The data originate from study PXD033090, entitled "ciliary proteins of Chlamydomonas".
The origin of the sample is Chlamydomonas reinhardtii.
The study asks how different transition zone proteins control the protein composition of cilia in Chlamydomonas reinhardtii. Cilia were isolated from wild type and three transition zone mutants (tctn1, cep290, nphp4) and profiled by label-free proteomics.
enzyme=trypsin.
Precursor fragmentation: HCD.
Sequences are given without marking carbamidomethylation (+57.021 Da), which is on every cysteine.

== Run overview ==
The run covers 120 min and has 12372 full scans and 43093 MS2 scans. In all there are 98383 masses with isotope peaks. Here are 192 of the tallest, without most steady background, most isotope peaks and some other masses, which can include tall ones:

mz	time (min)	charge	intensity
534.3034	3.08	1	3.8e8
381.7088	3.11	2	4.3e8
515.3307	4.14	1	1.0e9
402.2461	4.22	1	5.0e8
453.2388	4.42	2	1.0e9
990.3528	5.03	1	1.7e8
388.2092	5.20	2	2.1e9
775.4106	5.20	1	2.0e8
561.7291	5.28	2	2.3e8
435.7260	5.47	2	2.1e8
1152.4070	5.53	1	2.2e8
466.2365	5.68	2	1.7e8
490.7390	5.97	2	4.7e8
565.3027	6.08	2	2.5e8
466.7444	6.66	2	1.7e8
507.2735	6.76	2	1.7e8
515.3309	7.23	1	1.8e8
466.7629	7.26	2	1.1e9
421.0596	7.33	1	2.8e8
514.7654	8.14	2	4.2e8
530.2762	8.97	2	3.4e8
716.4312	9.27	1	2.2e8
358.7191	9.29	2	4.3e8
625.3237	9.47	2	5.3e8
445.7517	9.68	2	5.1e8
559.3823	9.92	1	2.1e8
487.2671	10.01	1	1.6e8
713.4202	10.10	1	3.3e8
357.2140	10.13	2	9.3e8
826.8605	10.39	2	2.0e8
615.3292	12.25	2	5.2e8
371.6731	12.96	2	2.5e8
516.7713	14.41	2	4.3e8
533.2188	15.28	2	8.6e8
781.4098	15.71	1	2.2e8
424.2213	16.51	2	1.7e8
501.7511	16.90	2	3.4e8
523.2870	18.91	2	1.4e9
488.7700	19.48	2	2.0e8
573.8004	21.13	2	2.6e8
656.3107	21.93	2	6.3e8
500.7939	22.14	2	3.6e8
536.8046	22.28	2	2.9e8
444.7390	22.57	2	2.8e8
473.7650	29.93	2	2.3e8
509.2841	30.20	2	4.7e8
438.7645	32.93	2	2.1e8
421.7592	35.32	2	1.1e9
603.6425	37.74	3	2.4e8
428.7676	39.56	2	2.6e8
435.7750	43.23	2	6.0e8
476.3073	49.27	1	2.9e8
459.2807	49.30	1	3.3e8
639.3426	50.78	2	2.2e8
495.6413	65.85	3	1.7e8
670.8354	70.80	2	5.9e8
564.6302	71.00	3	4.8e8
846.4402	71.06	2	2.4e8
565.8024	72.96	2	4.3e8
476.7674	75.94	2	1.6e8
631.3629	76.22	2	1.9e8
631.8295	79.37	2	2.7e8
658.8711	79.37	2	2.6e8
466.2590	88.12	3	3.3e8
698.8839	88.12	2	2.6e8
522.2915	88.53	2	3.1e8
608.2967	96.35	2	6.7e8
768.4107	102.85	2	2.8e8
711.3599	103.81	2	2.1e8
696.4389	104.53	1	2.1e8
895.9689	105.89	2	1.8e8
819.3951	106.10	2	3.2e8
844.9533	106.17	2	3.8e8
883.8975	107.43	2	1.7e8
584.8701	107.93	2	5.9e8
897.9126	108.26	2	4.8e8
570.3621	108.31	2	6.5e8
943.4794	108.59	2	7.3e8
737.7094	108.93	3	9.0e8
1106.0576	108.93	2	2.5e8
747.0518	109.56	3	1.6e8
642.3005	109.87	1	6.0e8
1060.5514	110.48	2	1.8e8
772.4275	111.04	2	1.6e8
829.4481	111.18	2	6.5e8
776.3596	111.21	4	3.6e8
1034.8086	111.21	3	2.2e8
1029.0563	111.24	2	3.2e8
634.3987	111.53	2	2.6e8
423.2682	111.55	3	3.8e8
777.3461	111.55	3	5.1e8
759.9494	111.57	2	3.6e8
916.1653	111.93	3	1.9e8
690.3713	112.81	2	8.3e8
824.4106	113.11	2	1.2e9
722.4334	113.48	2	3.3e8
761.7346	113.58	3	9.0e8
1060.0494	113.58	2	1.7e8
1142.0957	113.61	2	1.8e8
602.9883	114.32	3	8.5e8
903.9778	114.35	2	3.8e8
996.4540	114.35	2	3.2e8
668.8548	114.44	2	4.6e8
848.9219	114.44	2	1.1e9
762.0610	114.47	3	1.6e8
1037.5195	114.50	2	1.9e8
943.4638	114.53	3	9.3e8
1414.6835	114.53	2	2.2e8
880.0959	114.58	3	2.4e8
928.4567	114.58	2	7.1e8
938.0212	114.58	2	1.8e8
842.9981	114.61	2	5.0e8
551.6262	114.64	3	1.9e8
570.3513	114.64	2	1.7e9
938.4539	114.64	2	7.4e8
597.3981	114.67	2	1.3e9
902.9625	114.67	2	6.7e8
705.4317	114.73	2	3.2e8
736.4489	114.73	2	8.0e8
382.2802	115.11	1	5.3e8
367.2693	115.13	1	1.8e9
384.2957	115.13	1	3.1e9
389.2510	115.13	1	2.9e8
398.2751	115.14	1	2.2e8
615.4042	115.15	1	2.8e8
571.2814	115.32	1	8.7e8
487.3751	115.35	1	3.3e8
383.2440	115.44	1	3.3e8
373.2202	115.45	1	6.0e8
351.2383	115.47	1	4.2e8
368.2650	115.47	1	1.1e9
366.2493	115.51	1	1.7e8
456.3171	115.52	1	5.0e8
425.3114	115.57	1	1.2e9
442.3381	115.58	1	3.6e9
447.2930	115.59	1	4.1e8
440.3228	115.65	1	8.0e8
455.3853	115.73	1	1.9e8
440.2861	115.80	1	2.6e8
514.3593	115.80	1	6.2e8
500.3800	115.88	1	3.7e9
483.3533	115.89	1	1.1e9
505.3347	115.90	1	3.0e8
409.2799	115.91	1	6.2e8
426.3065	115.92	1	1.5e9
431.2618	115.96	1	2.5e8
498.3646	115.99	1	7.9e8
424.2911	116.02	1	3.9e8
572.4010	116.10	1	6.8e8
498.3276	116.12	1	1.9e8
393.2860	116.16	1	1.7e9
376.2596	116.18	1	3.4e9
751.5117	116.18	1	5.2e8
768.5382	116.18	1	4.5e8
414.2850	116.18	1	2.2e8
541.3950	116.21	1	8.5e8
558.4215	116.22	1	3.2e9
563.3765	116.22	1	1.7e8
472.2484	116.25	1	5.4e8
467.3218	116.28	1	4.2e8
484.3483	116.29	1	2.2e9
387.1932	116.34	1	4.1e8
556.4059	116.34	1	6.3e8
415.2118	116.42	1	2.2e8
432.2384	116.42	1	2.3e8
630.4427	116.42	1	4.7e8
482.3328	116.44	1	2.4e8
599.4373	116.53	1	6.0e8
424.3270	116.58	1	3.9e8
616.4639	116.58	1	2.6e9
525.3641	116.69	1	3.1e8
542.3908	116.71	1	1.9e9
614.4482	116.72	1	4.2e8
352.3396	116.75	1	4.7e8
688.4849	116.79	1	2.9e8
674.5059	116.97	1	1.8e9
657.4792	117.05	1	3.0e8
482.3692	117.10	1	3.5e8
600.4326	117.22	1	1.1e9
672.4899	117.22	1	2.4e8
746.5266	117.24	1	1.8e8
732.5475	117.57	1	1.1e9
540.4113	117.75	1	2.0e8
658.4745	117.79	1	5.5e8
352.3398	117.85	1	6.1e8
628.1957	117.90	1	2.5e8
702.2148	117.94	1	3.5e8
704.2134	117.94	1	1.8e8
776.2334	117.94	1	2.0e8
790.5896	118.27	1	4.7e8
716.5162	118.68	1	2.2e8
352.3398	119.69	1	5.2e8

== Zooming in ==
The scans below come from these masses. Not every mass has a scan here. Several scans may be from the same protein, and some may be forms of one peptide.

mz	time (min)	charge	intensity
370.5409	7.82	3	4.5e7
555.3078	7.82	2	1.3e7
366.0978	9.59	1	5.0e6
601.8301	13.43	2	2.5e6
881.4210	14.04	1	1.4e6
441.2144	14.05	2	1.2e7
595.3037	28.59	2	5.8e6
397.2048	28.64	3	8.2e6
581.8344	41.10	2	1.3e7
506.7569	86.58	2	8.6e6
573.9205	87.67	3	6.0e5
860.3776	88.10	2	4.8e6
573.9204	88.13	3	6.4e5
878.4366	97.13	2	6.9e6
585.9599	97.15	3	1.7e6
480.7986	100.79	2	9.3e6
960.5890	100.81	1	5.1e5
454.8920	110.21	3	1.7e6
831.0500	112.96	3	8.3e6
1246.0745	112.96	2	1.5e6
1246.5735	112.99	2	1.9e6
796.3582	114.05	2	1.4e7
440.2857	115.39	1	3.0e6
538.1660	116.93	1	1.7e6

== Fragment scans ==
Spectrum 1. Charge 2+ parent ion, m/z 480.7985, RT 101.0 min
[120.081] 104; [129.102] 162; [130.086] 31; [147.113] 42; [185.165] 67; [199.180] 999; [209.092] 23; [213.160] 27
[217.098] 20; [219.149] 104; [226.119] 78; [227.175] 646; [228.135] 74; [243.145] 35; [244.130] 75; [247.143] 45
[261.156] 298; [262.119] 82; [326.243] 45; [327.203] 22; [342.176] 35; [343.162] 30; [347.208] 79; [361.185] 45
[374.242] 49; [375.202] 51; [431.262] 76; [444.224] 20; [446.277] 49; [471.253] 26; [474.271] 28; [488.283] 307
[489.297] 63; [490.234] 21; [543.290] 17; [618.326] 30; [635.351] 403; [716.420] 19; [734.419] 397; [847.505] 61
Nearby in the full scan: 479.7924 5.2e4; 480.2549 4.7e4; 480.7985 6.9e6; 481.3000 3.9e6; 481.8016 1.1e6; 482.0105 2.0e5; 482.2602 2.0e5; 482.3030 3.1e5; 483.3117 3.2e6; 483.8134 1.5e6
Proposed peptide: LLVFGGLNK [99%]
Marked peaks:
mz,ion
120.081,imm. F
129.102,y1-H2O
130.086,y1-NH3
147.113,y1
185.165,internal LV-CO
199.180,a2
213.160,internal LV
219.149,internal VF-CO
227.175,b2
228.135,internal LN
243.145,y2-H2O
244.130,y2-NH3
247.143,internal VF
261.156,y2
262.119,internal FGG
326.243,b3
342.176,internal GGLN
361.185,internal VFGG
374.242,y3
375.202,internal FGGL
431.262,y4
471.253,y5-NH3
488.283,y5
618.326,y6-NH3
635.351,y6
734.419,y7
847.505,y8

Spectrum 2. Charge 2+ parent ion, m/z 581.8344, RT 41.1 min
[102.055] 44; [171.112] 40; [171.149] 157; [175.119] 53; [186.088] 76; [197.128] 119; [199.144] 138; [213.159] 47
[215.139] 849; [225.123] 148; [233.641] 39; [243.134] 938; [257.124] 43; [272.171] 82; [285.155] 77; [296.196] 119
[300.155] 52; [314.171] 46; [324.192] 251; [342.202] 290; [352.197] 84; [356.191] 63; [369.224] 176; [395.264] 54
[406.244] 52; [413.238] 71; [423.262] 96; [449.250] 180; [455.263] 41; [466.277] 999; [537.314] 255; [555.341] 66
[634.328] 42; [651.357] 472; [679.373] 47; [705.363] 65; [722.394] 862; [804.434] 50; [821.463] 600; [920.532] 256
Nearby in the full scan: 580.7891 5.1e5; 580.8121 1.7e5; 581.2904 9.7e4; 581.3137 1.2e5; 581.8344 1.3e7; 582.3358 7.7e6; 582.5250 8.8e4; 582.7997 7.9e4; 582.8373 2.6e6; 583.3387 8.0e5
Proposed peptide: ELVVANAPPPR [99%]
Marked peaks:
mz,ion
102.055,a1
171.112,internal VA
171.149,internal VV-CO
175.119,y1
186.088,internal AN
199.144,internal VV
213.159,internal LV
215.139,a2
225.123,b2-H2O
243.134,b2
257.124,internal ANA
272.171,y2
285.155,internal VAN
324.192,b3-H2O
342.202,b3
352.197,y3-NH3
356.191,internal VANA
369.224,y3
423.262,b4-H2O
449.250,y4-NH3
466.277,y4
537.314,y5
634.328,y6-NH3
651.357,y6
679.373,b7-H2O
705.363,y7-NH3
722.394,y7
804.434,y8-NH3
821.463,y8
920.532,y9

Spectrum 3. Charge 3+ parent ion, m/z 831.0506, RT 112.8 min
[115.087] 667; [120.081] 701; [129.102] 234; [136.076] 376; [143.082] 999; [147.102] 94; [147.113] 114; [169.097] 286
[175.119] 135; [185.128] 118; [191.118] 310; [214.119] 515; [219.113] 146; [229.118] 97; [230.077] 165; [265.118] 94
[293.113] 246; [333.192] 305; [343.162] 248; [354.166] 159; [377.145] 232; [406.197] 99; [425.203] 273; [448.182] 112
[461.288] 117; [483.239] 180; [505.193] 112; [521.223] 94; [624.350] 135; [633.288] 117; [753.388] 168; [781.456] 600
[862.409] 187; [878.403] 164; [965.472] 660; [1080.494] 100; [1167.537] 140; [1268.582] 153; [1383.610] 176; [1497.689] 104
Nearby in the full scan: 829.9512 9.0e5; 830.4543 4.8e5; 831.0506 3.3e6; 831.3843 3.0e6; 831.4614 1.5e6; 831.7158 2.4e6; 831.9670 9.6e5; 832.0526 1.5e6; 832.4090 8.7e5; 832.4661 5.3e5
Proposed peptide: AAAFNDLYELDTSDPDEYKWK [99%]
Marked peaks:
mz,ion
115.087,a2
120.081,imm. F
129.102,y1-H2O
136.076,imm. Y
143.082,b2
147.113,y1
191.118,internal AF-CO
214.119,b3
219.113,internal AF
229.118,internal DL
230.077,internal ND
265.118,internal YE-CO
293.113,internal YE
333.192,y2
343.162,internal NDL
377.145,internal FND
406.197,internal LYE
448.182,internal AFND
461.288,y3
483.239,y7 2+
505.193,internal PDEY
521.223,internal DLYE
624.350,y4
633.288,internal PDEYK
753.388,y5
965.472,y7
1080.494,y8
1167.537,y9
1268.582,y10
1383.610,y11

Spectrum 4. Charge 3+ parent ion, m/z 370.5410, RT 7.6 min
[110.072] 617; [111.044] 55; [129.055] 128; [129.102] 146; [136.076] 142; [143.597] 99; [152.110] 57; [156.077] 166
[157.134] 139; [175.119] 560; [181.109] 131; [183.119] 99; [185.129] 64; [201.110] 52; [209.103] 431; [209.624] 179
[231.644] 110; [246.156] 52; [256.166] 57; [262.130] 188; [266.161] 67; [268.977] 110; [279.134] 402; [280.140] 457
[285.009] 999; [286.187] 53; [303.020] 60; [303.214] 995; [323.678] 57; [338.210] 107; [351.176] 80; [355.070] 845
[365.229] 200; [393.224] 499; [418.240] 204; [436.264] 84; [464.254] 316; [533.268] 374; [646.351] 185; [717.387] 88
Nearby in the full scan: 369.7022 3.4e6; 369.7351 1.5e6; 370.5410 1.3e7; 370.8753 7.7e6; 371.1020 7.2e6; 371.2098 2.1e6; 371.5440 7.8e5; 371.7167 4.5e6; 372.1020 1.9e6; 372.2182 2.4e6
Proposed peptide: HAAIALDDKR [99%]
Marked peaks:
mz,ion
110.072,imm. H
143.597,y2-NH3 2+
152.110,y2 2+
157.134,internal AI-CO
175.119,y1
181.109,a2
185.129,internal AI
201.110,y3-NH3 2+
209.103,b2
209.624,y3 2+
256.166,internal AAI
262.130,b3-H2O
280.140,b3
286.187,y2-NH3
303.214,y2
323.678,y5 2+
365.229,a4
393.224,b4
418.240,y3
533.268,y4
646.351,y5
717.387,y6

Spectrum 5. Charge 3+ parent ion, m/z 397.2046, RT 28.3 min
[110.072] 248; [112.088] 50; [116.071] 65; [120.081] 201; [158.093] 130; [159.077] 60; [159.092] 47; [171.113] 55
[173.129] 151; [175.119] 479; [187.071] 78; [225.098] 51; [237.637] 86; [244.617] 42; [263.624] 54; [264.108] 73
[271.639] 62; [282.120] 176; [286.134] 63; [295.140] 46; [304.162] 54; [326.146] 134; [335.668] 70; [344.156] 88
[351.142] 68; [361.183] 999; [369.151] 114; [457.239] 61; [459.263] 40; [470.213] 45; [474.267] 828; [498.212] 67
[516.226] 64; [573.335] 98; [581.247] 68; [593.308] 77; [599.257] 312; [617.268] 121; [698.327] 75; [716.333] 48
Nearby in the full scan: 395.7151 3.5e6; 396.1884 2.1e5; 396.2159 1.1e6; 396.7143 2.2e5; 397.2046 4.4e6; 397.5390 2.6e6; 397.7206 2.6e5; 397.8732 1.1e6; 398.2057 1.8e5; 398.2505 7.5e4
Proposed peptide: SGHSFTVLGER [99%]
Marked peaks:
mz,ion
110.072,imm. H
112.088,imm. R-NH3
120.081,imm. F
158.093,y1-NH3
159.077,internal GE-CO
171.113,internal LG
175.119,y1
187.071,internal GE
225.098,internal HS
237.637,y4 2+
264.108,b3-H2O
282.120,b3
304.162,y2
344.156,y3-NH3
351.142,b4-H2O
361.183,y3
369.151,b4
457.239,y4-NH3
474.267,y4
498.212,b5-H2O
516.226,b5
573.335,y5
599.257,b6-H2O
617.268,b6
698.327,b7-H2O
716.333,b7

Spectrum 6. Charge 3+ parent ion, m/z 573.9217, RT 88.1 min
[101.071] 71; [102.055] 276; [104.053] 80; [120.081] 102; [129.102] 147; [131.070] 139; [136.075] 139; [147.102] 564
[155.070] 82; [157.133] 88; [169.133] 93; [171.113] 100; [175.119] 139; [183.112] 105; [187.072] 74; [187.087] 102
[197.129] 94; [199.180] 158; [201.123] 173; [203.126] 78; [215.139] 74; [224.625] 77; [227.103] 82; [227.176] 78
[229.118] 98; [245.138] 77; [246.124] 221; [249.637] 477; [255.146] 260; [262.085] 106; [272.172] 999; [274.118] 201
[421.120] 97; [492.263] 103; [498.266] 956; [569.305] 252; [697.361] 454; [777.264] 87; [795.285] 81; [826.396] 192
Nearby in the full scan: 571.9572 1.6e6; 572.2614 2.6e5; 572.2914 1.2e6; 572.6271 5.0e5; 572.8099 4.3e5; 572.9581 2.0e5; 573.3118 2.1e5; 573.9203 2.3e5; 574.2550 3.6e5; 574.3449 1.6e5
Proposed peptide: SWTCMEVEGAAPEPR [99%]
Marked peaks:
mz,ion
102.055,imm. E
104.053,imm. M
175.119,y1
187.072,internal EG
201.123,internal EV-CO
227.103,internal PE
229.118,internal EV
246.124,a2
249.637,y4 2+
255.146,y2-NH3
262.085,internal TC
272.172,y2
274.118,b2
421.120,internal CME
498.266,y4
569.305,y5
697.361,y7
777.264,b6-H2O
795.285,b6

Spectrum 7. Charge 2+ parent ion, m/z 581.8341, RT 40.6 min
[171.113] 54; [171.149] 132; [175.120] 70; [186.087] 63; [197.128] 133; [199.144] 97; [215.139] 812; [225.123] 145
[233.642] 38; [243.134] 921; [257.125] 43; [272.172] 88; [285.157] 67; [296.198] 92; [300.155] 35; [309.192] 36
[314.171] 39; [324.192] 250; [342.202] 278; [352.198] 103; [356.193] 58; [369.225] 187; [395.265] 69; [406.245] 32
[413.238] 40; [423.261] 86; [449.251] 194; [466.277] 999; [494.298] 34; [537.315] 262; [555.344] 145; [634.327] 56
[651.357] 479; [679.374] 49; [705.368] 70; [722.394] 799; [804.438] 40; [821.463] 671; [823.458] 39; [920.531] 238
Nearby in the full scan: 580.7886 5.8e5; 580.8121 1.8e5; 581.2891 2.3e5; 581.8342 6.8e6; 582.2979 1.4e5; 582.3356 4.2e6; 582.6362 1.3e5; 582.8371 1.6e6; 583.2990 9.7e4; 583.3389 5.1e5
The same precursor as scan 2. Shared peaks include that scan's y2, y3, y4, y5, y6, y7, y8 and y9.
Proposed peptide: ELVVANAPPPR [99%]
Marked peaks:
mz,ion
171.113,internal VA
171.149,internal VV-CO
175.120,y1
186.087,internal AN
199.144,internal VV
215.139,a2
225.123,b2-H2O
243.134,b2
257.125,internal ANA
272.172,y2
285.157,internal VAN
324.192,b3-H2O
342.202,b3
352.198,y3-NH3
356.193,internal VANA
369.225,y3
423.261,b4-H2O
449.251,y4-NH3
466.277,y4
494.298,b5-H2O
537.315,y5
634.327,y6-NH3
651.357,y6
679.374,b7-H2O
705.368,y7-NH3
722.394,y7
804.438,y8-NH3
821.463,y8
920.531,y9

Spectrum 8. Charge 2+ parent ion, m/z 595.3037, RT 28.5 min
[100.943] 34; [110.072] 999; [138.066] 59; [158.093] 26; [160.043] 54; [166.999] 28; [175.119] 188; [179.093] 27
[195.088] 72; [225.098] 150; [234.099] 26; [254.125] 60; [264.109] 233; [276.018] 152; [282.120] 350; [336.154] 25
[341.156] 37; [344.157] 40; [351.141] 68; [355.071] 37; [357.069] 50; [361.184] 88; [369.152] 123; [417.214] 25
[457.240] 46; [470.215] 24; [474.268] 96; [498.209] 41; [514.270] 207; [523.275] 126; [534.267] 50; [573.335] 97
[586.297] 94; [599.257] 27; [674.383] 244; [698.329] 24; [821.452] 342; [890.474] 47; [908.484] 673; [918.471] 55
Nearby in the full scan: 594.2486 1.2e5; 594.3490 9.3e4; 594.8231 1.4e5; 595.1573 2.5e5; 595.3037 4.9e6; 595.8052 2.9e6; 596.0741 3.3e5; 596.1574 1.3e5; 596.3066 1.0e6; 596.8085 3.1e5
Same neutral mass as scan 5, at another charge and at about the same time. Recurring here: scan 5's b3, b4, y1, y3, y4 and y5.
Proposed peptide: SGHSFTVLGER [99%]
Marked peaks:
mz,ion
110.072,imm. H
158.093,y1-NH3
175.119,y1
195.088,internal GH
225.098,internal HS
254.125,a3
264.109,b3-H2O
282.120,b3
336.154,internal SFT
341.156,a4
344.157,y3-NH3
351.141,b4-H2O
361.184,y3
369.152,b4
457.240,y4-NH3
474.268,y4
498.209,b5-H2O
514.270,y9-H2O 2+
523.275,y9 2+
573.335,y5
586.297,p-H2O 2+
599.257,b6-H2O
674.383,y6
698.329,b7-H2O
821.452,y7
890.474,y8-H2O
908.484,y8

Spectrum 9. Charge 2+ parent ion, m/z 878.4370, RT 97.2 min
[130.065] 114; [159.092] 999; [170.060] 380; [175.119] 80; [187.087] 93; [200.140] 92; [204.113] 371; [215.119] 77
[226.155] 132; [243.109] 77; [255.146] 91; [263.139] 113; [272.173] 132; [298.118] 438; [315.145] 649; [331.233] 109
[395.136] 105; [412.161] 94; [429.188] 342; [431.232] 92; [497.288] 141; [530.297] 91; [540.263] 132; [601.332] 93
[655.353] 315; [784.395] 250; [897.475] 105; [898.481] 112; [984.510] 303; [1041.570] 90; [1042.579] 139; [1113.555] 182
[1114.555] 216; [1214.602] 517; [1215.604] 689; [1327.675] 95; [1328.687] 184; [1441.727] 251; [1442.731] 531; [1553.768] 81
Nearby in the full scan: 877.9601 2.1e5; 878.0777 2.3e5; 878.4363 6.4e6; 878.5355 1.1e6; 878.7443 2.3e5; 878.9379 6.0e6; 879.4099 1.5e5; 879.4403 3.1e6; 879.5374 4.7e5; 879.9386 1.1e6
Proposed peptide: WQNITESIEGTGPAPR [99%]
Marked peaks:
mz,ion
159.092,imm. W
175.119,y1
243.109,internal QN
255.146,y2-NH3
272.173,y2
298.118,b2-NH3
315.145,b2
412.161,b3-NH3
429.188,b3
497.288,y5
655.353,y7
784.395,y8
897.475,y9
898.481,y9 isotope
984.510,y10
1113.555,y11
1114.555,y11 isotope
1214.602,y12
1215.604,y12 isotope
1327.675,y13
1441.727,y14

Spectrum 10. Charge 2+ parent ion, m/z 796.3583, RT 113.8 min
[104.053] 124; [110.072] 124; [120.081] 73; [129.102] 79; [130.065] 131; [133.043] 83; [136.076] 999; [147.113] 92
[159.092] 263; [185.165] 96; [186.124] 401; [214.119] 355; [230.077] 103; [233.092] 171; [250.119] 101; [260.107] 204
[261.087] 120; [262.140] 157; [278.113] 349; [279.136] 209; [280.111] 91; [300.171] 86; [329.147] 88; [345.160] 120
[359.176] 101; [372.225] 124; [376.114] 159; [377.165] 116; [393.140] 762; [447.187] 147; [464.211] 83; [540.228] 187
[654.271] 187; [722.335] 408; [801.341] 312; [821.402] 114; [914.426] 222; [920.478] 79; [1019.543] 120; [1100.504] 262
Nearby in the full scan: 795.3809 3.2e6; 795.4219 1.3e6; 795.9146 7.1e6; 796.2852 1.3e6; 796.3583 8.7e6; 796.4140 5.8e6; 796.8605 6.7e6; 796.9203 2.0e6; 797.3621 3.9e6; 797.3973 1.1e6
Proposed peptide: YNDVWLFNYDDK [99%]
Marked peaks:
mz,ion
120.081,imm. F
129.102,y1-H2O
136.076,imm. Y
147.113,y1
159.092,imm. W
230.077,internal ND
250.119,a2
261.087,b2-NH3
262.140,y2
278.113,b2
300.171,internal WL
329.147,internal NDV
376.114,b3-NH3
377.165,y3
393.140,b3
540.228,y4
654.271,y5
801.341,y6
914.426,y7
1100.504,y8

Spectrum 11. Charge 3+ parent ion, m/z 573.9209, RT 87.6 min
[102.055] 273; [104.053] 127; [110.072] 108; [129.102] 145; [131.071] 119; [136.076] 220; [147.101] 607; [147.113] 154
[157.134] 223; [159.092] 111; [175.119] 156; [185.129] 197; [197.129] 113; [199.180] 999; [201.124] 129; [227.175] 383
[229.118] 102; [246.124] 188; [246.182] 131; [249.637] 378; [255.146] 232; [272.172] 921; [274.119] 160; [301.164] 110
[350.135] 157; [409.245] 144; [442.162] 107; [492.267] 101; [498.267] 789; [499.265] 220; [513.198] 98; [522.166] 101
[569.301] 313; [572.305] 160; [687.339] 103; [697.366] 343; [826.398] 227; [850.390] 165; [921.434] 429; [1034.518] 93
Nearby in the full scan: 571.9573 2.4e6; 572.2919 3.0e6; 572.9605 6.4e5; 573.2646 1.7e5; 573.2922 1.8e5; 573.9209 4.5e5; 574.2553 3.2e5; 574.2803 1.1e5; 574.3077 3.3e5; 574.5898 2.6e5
The same precursor as scan 6. The peaks in common include that scan's b2, y1, y2, y4, y4 2+, y5 and y7.
Proposed peptide: SWTCMEVEGAAPEPR [99%]
Marked peaks:
mz,ion
102.055,imm. E
104.053,imm. M
159.092,imm. W
175.119,y1
201.124,internal EV-CO
229.118,internal EV
246.124,a2
249.637,y4 2+
255.146,y2-NH3
272.172,y2
274.119,b2
498.267,y4
522.166,internal TCME
569.301,y5
697.366,y7
826.398,y8

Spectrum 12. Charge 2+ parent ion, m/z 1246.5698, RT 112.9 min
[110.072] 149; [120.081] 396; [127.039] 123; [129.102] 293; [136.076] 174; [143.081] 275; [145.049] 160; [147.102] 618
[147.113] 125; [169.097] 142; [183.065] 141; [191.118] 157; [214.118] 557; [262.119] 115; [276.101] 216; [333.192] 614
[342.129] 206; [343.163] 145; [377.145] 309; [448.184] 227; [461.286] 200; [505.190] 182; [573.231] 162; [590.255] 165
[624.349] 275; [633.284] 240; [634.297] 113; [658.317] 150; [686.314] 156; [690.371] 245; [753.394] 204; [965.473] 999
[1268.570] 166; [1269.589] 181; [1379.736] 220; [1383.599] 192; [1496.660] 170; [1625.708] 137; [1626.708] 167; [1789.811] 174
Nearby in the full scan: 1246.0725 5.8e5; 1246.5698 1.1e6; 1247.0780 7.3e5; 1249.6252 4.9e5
Proposed peptide: AAAFNDLYELDTSDPDEYKWK selected as M+1 [99%]
Marked peaks:
mz,ion
120.081,imm. F
129.102,y1-H2O
136.076,imm. Y
143.081,b2
147.113,y1
214.118,b3
262.119,internal FN
333.192,y2
342.129,internal PDE
343.163,internal NDL
377.145,internal FND
448.184,internal AFND
461.286,y3
505.190,internal PDEY
573.231,b6-NH3
590.255,b6
624.349,y4
633.284,internal PDEYK
686.314,b7-NH3
753.394,y5
965.473,y7
1268.570,y10
1383.599,y11

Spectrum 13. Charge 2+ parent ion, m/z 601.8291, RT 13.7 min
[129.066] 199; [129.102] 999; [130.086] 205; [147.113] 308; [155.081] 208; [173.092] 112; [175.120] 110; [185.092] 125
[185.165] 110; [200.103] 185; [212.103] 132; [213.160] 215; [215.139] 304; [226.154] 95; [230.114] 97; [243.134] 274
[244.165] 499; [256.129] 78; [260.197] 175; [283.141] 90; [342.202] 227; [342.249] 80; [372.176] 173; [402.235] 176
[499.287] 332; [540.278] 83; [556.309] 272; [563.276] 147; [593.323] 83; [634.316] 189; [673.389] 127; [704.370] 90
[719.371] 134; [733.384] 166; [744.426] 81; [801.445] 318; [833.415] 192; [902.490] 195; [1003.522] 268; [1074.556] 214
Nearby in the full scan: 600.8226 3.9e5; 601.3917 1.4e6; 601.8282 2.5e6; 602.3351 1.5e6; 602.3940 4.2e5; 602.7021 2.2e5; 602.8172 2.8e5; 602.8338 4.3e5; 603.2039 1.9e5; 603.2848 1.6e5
Proposed peptide: KAGINYGPPGTK [99%]
Marked peaks:
mz,ion
129.102,y1-H2O
130.086,y1-NH3
147.113,y1
256.129,internal PGT
402.235,y4
499.287,y5
556.309,y6
704.370,b7
719.371,y7
833.415,y8
1003.522,y10
1074.556,y11
Probable second peptide in the scan: AGATTGASGTALPK [z=2] - b2 129.066, b3 200.103, y2 244.165, y7 673.389, y8 744.426, y9 801.445, y10 902.490

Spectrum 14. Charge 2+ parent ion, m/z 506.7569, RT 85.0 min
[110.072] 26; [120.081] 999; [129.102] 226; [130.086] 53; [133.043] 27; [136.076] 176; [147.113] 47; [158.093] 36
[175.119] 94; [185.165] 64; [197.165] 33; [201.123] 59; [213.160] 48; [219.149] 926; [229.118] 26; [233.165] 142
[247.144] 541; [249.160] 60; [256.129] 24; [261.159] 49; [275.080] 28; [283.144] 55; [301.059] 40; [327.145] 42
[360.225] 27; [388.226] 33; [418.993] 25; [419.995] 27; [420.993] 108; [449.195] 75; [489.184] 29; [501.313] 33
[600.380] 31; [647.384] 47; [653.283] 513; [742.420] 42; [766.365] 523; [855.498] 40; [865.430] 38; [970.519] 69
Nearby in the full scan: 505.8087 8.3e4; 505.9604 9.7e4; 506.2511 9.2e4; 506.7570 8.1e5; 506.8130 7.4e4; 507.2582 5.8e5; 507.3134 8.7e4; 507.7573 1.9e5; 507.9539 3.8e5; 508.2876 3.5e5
Proposed peptide: FVLFGGCGR [99%]
Marked peaks:
mz,ion
120.081,imm. F
133.043,imm. C(cam)
158.093,y1-NH3
175.119,y1
185.165,internal VL-CO
213.160,internal VL
219.149,a2
233.165,internal LF-CO
247.144,b2
261.159,internal LF
275.080,internal GGC
327.145,y6 2+
360.225,b3
449.195,y4
489.184,y5-NH3
653.283,y6
766.365,y7
865.430,y8

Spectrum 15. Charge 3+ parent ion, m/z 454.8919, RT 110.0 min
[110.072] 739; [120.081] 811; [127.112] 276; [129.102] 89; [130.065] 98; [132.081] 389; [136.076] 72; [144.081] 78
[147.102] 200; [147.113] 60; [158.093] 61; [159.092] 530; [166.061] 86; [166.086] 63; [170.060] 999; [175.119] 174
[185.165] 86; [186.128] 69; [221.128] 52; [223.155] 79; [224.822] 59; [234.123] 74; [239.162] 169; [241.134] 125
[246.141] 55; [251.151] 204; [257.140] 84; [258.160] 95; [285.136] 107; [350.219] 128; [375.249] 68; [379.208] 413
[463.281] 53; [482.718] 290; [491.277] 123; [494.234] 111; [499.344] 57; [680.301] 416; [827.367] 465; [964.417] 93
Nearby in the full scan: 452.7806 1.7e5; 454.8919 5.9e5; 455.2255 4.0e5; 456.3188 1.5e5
Proposed peptide: WVLHFGEDGFR [99%]
Marked peaks:
mz,ion
110.072,imm. H
120.081,imm. F
158.093,y1-NH3
159.092,imm. W
175.119,y1
223.155,internal LH-CO
251.151,internal LH
257.140,internal HF-CO
258.160,a2
285.136,internal HF
350.219,internal VLH
379.208,y3
482.718,y8 2+
494.234,y4
680.301,y6
827.367,y7
964.417,y8

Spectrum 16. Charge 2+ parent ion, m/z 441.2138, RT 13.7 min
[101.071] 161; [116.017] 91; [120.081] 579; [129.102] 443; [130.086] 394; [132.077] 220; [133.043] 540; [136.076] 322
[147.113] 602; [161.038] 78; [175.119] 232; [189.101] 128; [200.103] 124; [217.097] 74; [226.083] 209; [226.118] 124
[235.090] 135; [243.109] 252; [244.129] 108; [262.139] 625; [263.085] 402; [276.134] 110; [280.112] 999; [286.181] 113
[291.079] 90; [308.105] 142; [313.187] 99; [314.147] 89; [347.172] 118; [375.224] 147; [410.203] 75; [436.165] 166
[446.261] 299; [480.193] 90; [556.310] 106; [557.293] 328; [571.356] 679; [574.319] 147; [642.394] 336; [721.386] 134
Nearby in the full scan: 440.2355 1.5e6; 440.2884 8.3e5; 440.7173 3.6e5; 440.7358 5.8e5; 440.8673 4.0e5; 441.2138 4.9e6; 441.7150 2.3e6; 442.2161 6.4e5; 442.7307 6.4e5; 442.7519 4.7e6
Proposed peptide: CFQAIDK [99%]
Marked peaks:
mz,ion
101.071,imm. Q
120.081,imm. F
129.102,y1-H2O
130.086,y1-NH3
133.043,a1
147.113,y1
200.103,internal QA
244.129,y2-H2O
262.139,y2
276.134,internal FQ
280.112,a2
308.105,b2
313.187,internal QAI
347.172,internal FQA
375.224,y3
436.165,b3
446.261,y4
556.310,y5-H2O
557.293,y5-NH3
574.319,y5
721.386,y6

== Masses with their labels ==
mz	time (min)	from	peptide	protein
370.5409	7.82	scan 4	HAAIALDDKR	ODA11
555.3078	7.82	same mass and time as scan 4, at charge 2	HAAIALDDKR	ODA11
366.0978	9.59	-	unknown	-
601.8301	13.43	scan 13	KAGINYGPPGTK	a variant or close relative of ODA11
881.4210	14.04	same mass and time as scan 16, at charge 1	CFQAIDK	a variant or close relative of ODA11
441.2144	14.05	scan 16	CFQAIDK	a variant or close relative of ODA11
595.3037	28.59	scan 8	SGHSFTVLGER	ODA11
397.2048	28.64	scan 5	SGHSFTVLGER	ODA11
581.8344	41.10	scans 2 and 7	ELVVANAPPPR	ODA11
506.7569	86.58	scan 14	FVLFGGCGR	ODA11
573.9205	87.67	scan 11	SWTCMEVEGAAPEPR	ODA11
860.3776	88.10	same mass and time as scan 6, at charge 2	SWTCMEVEGAAPEPR	ODA11
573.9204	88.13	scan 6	SWTCMEVEGAAPEPR	ODA11
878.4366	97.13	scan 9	WQNITESIEGTGPAPR	ODA11
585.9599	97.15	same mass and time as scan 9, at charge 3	WQNITESIEGTGPAPR	ODA11
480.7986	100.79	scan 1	LLVFGGLNK	ODA11
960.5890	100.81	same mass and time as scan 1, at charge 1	LLVFGGLNK	ODA11
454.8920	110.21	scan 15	WVLHFGEDGFR	ODA11
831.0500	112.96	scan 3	AAAFNDLYELDTSDPDEYKWK	ODA11
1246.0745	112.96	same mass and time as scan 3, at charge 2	AAAFNDLYELDTSDPDEYKWK	ODA11
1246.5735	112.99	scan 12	AAAFNDLYELDTSDPDEYKWK selected as M+1	ODA11
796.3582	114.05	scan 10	YNDVWLFNYDDK	ODA11
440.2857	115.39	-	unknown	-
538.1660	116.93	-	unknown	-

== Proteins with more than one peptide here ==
- Scans 1, 2, 3, 4, 5, 6, 7, 8, 9, 10, 11, 12, 13, 14, 15 and 16: 12 peptides of Dynein alpha chain, flagellar outer arm (ODA11, Q39610) or of its close relatives.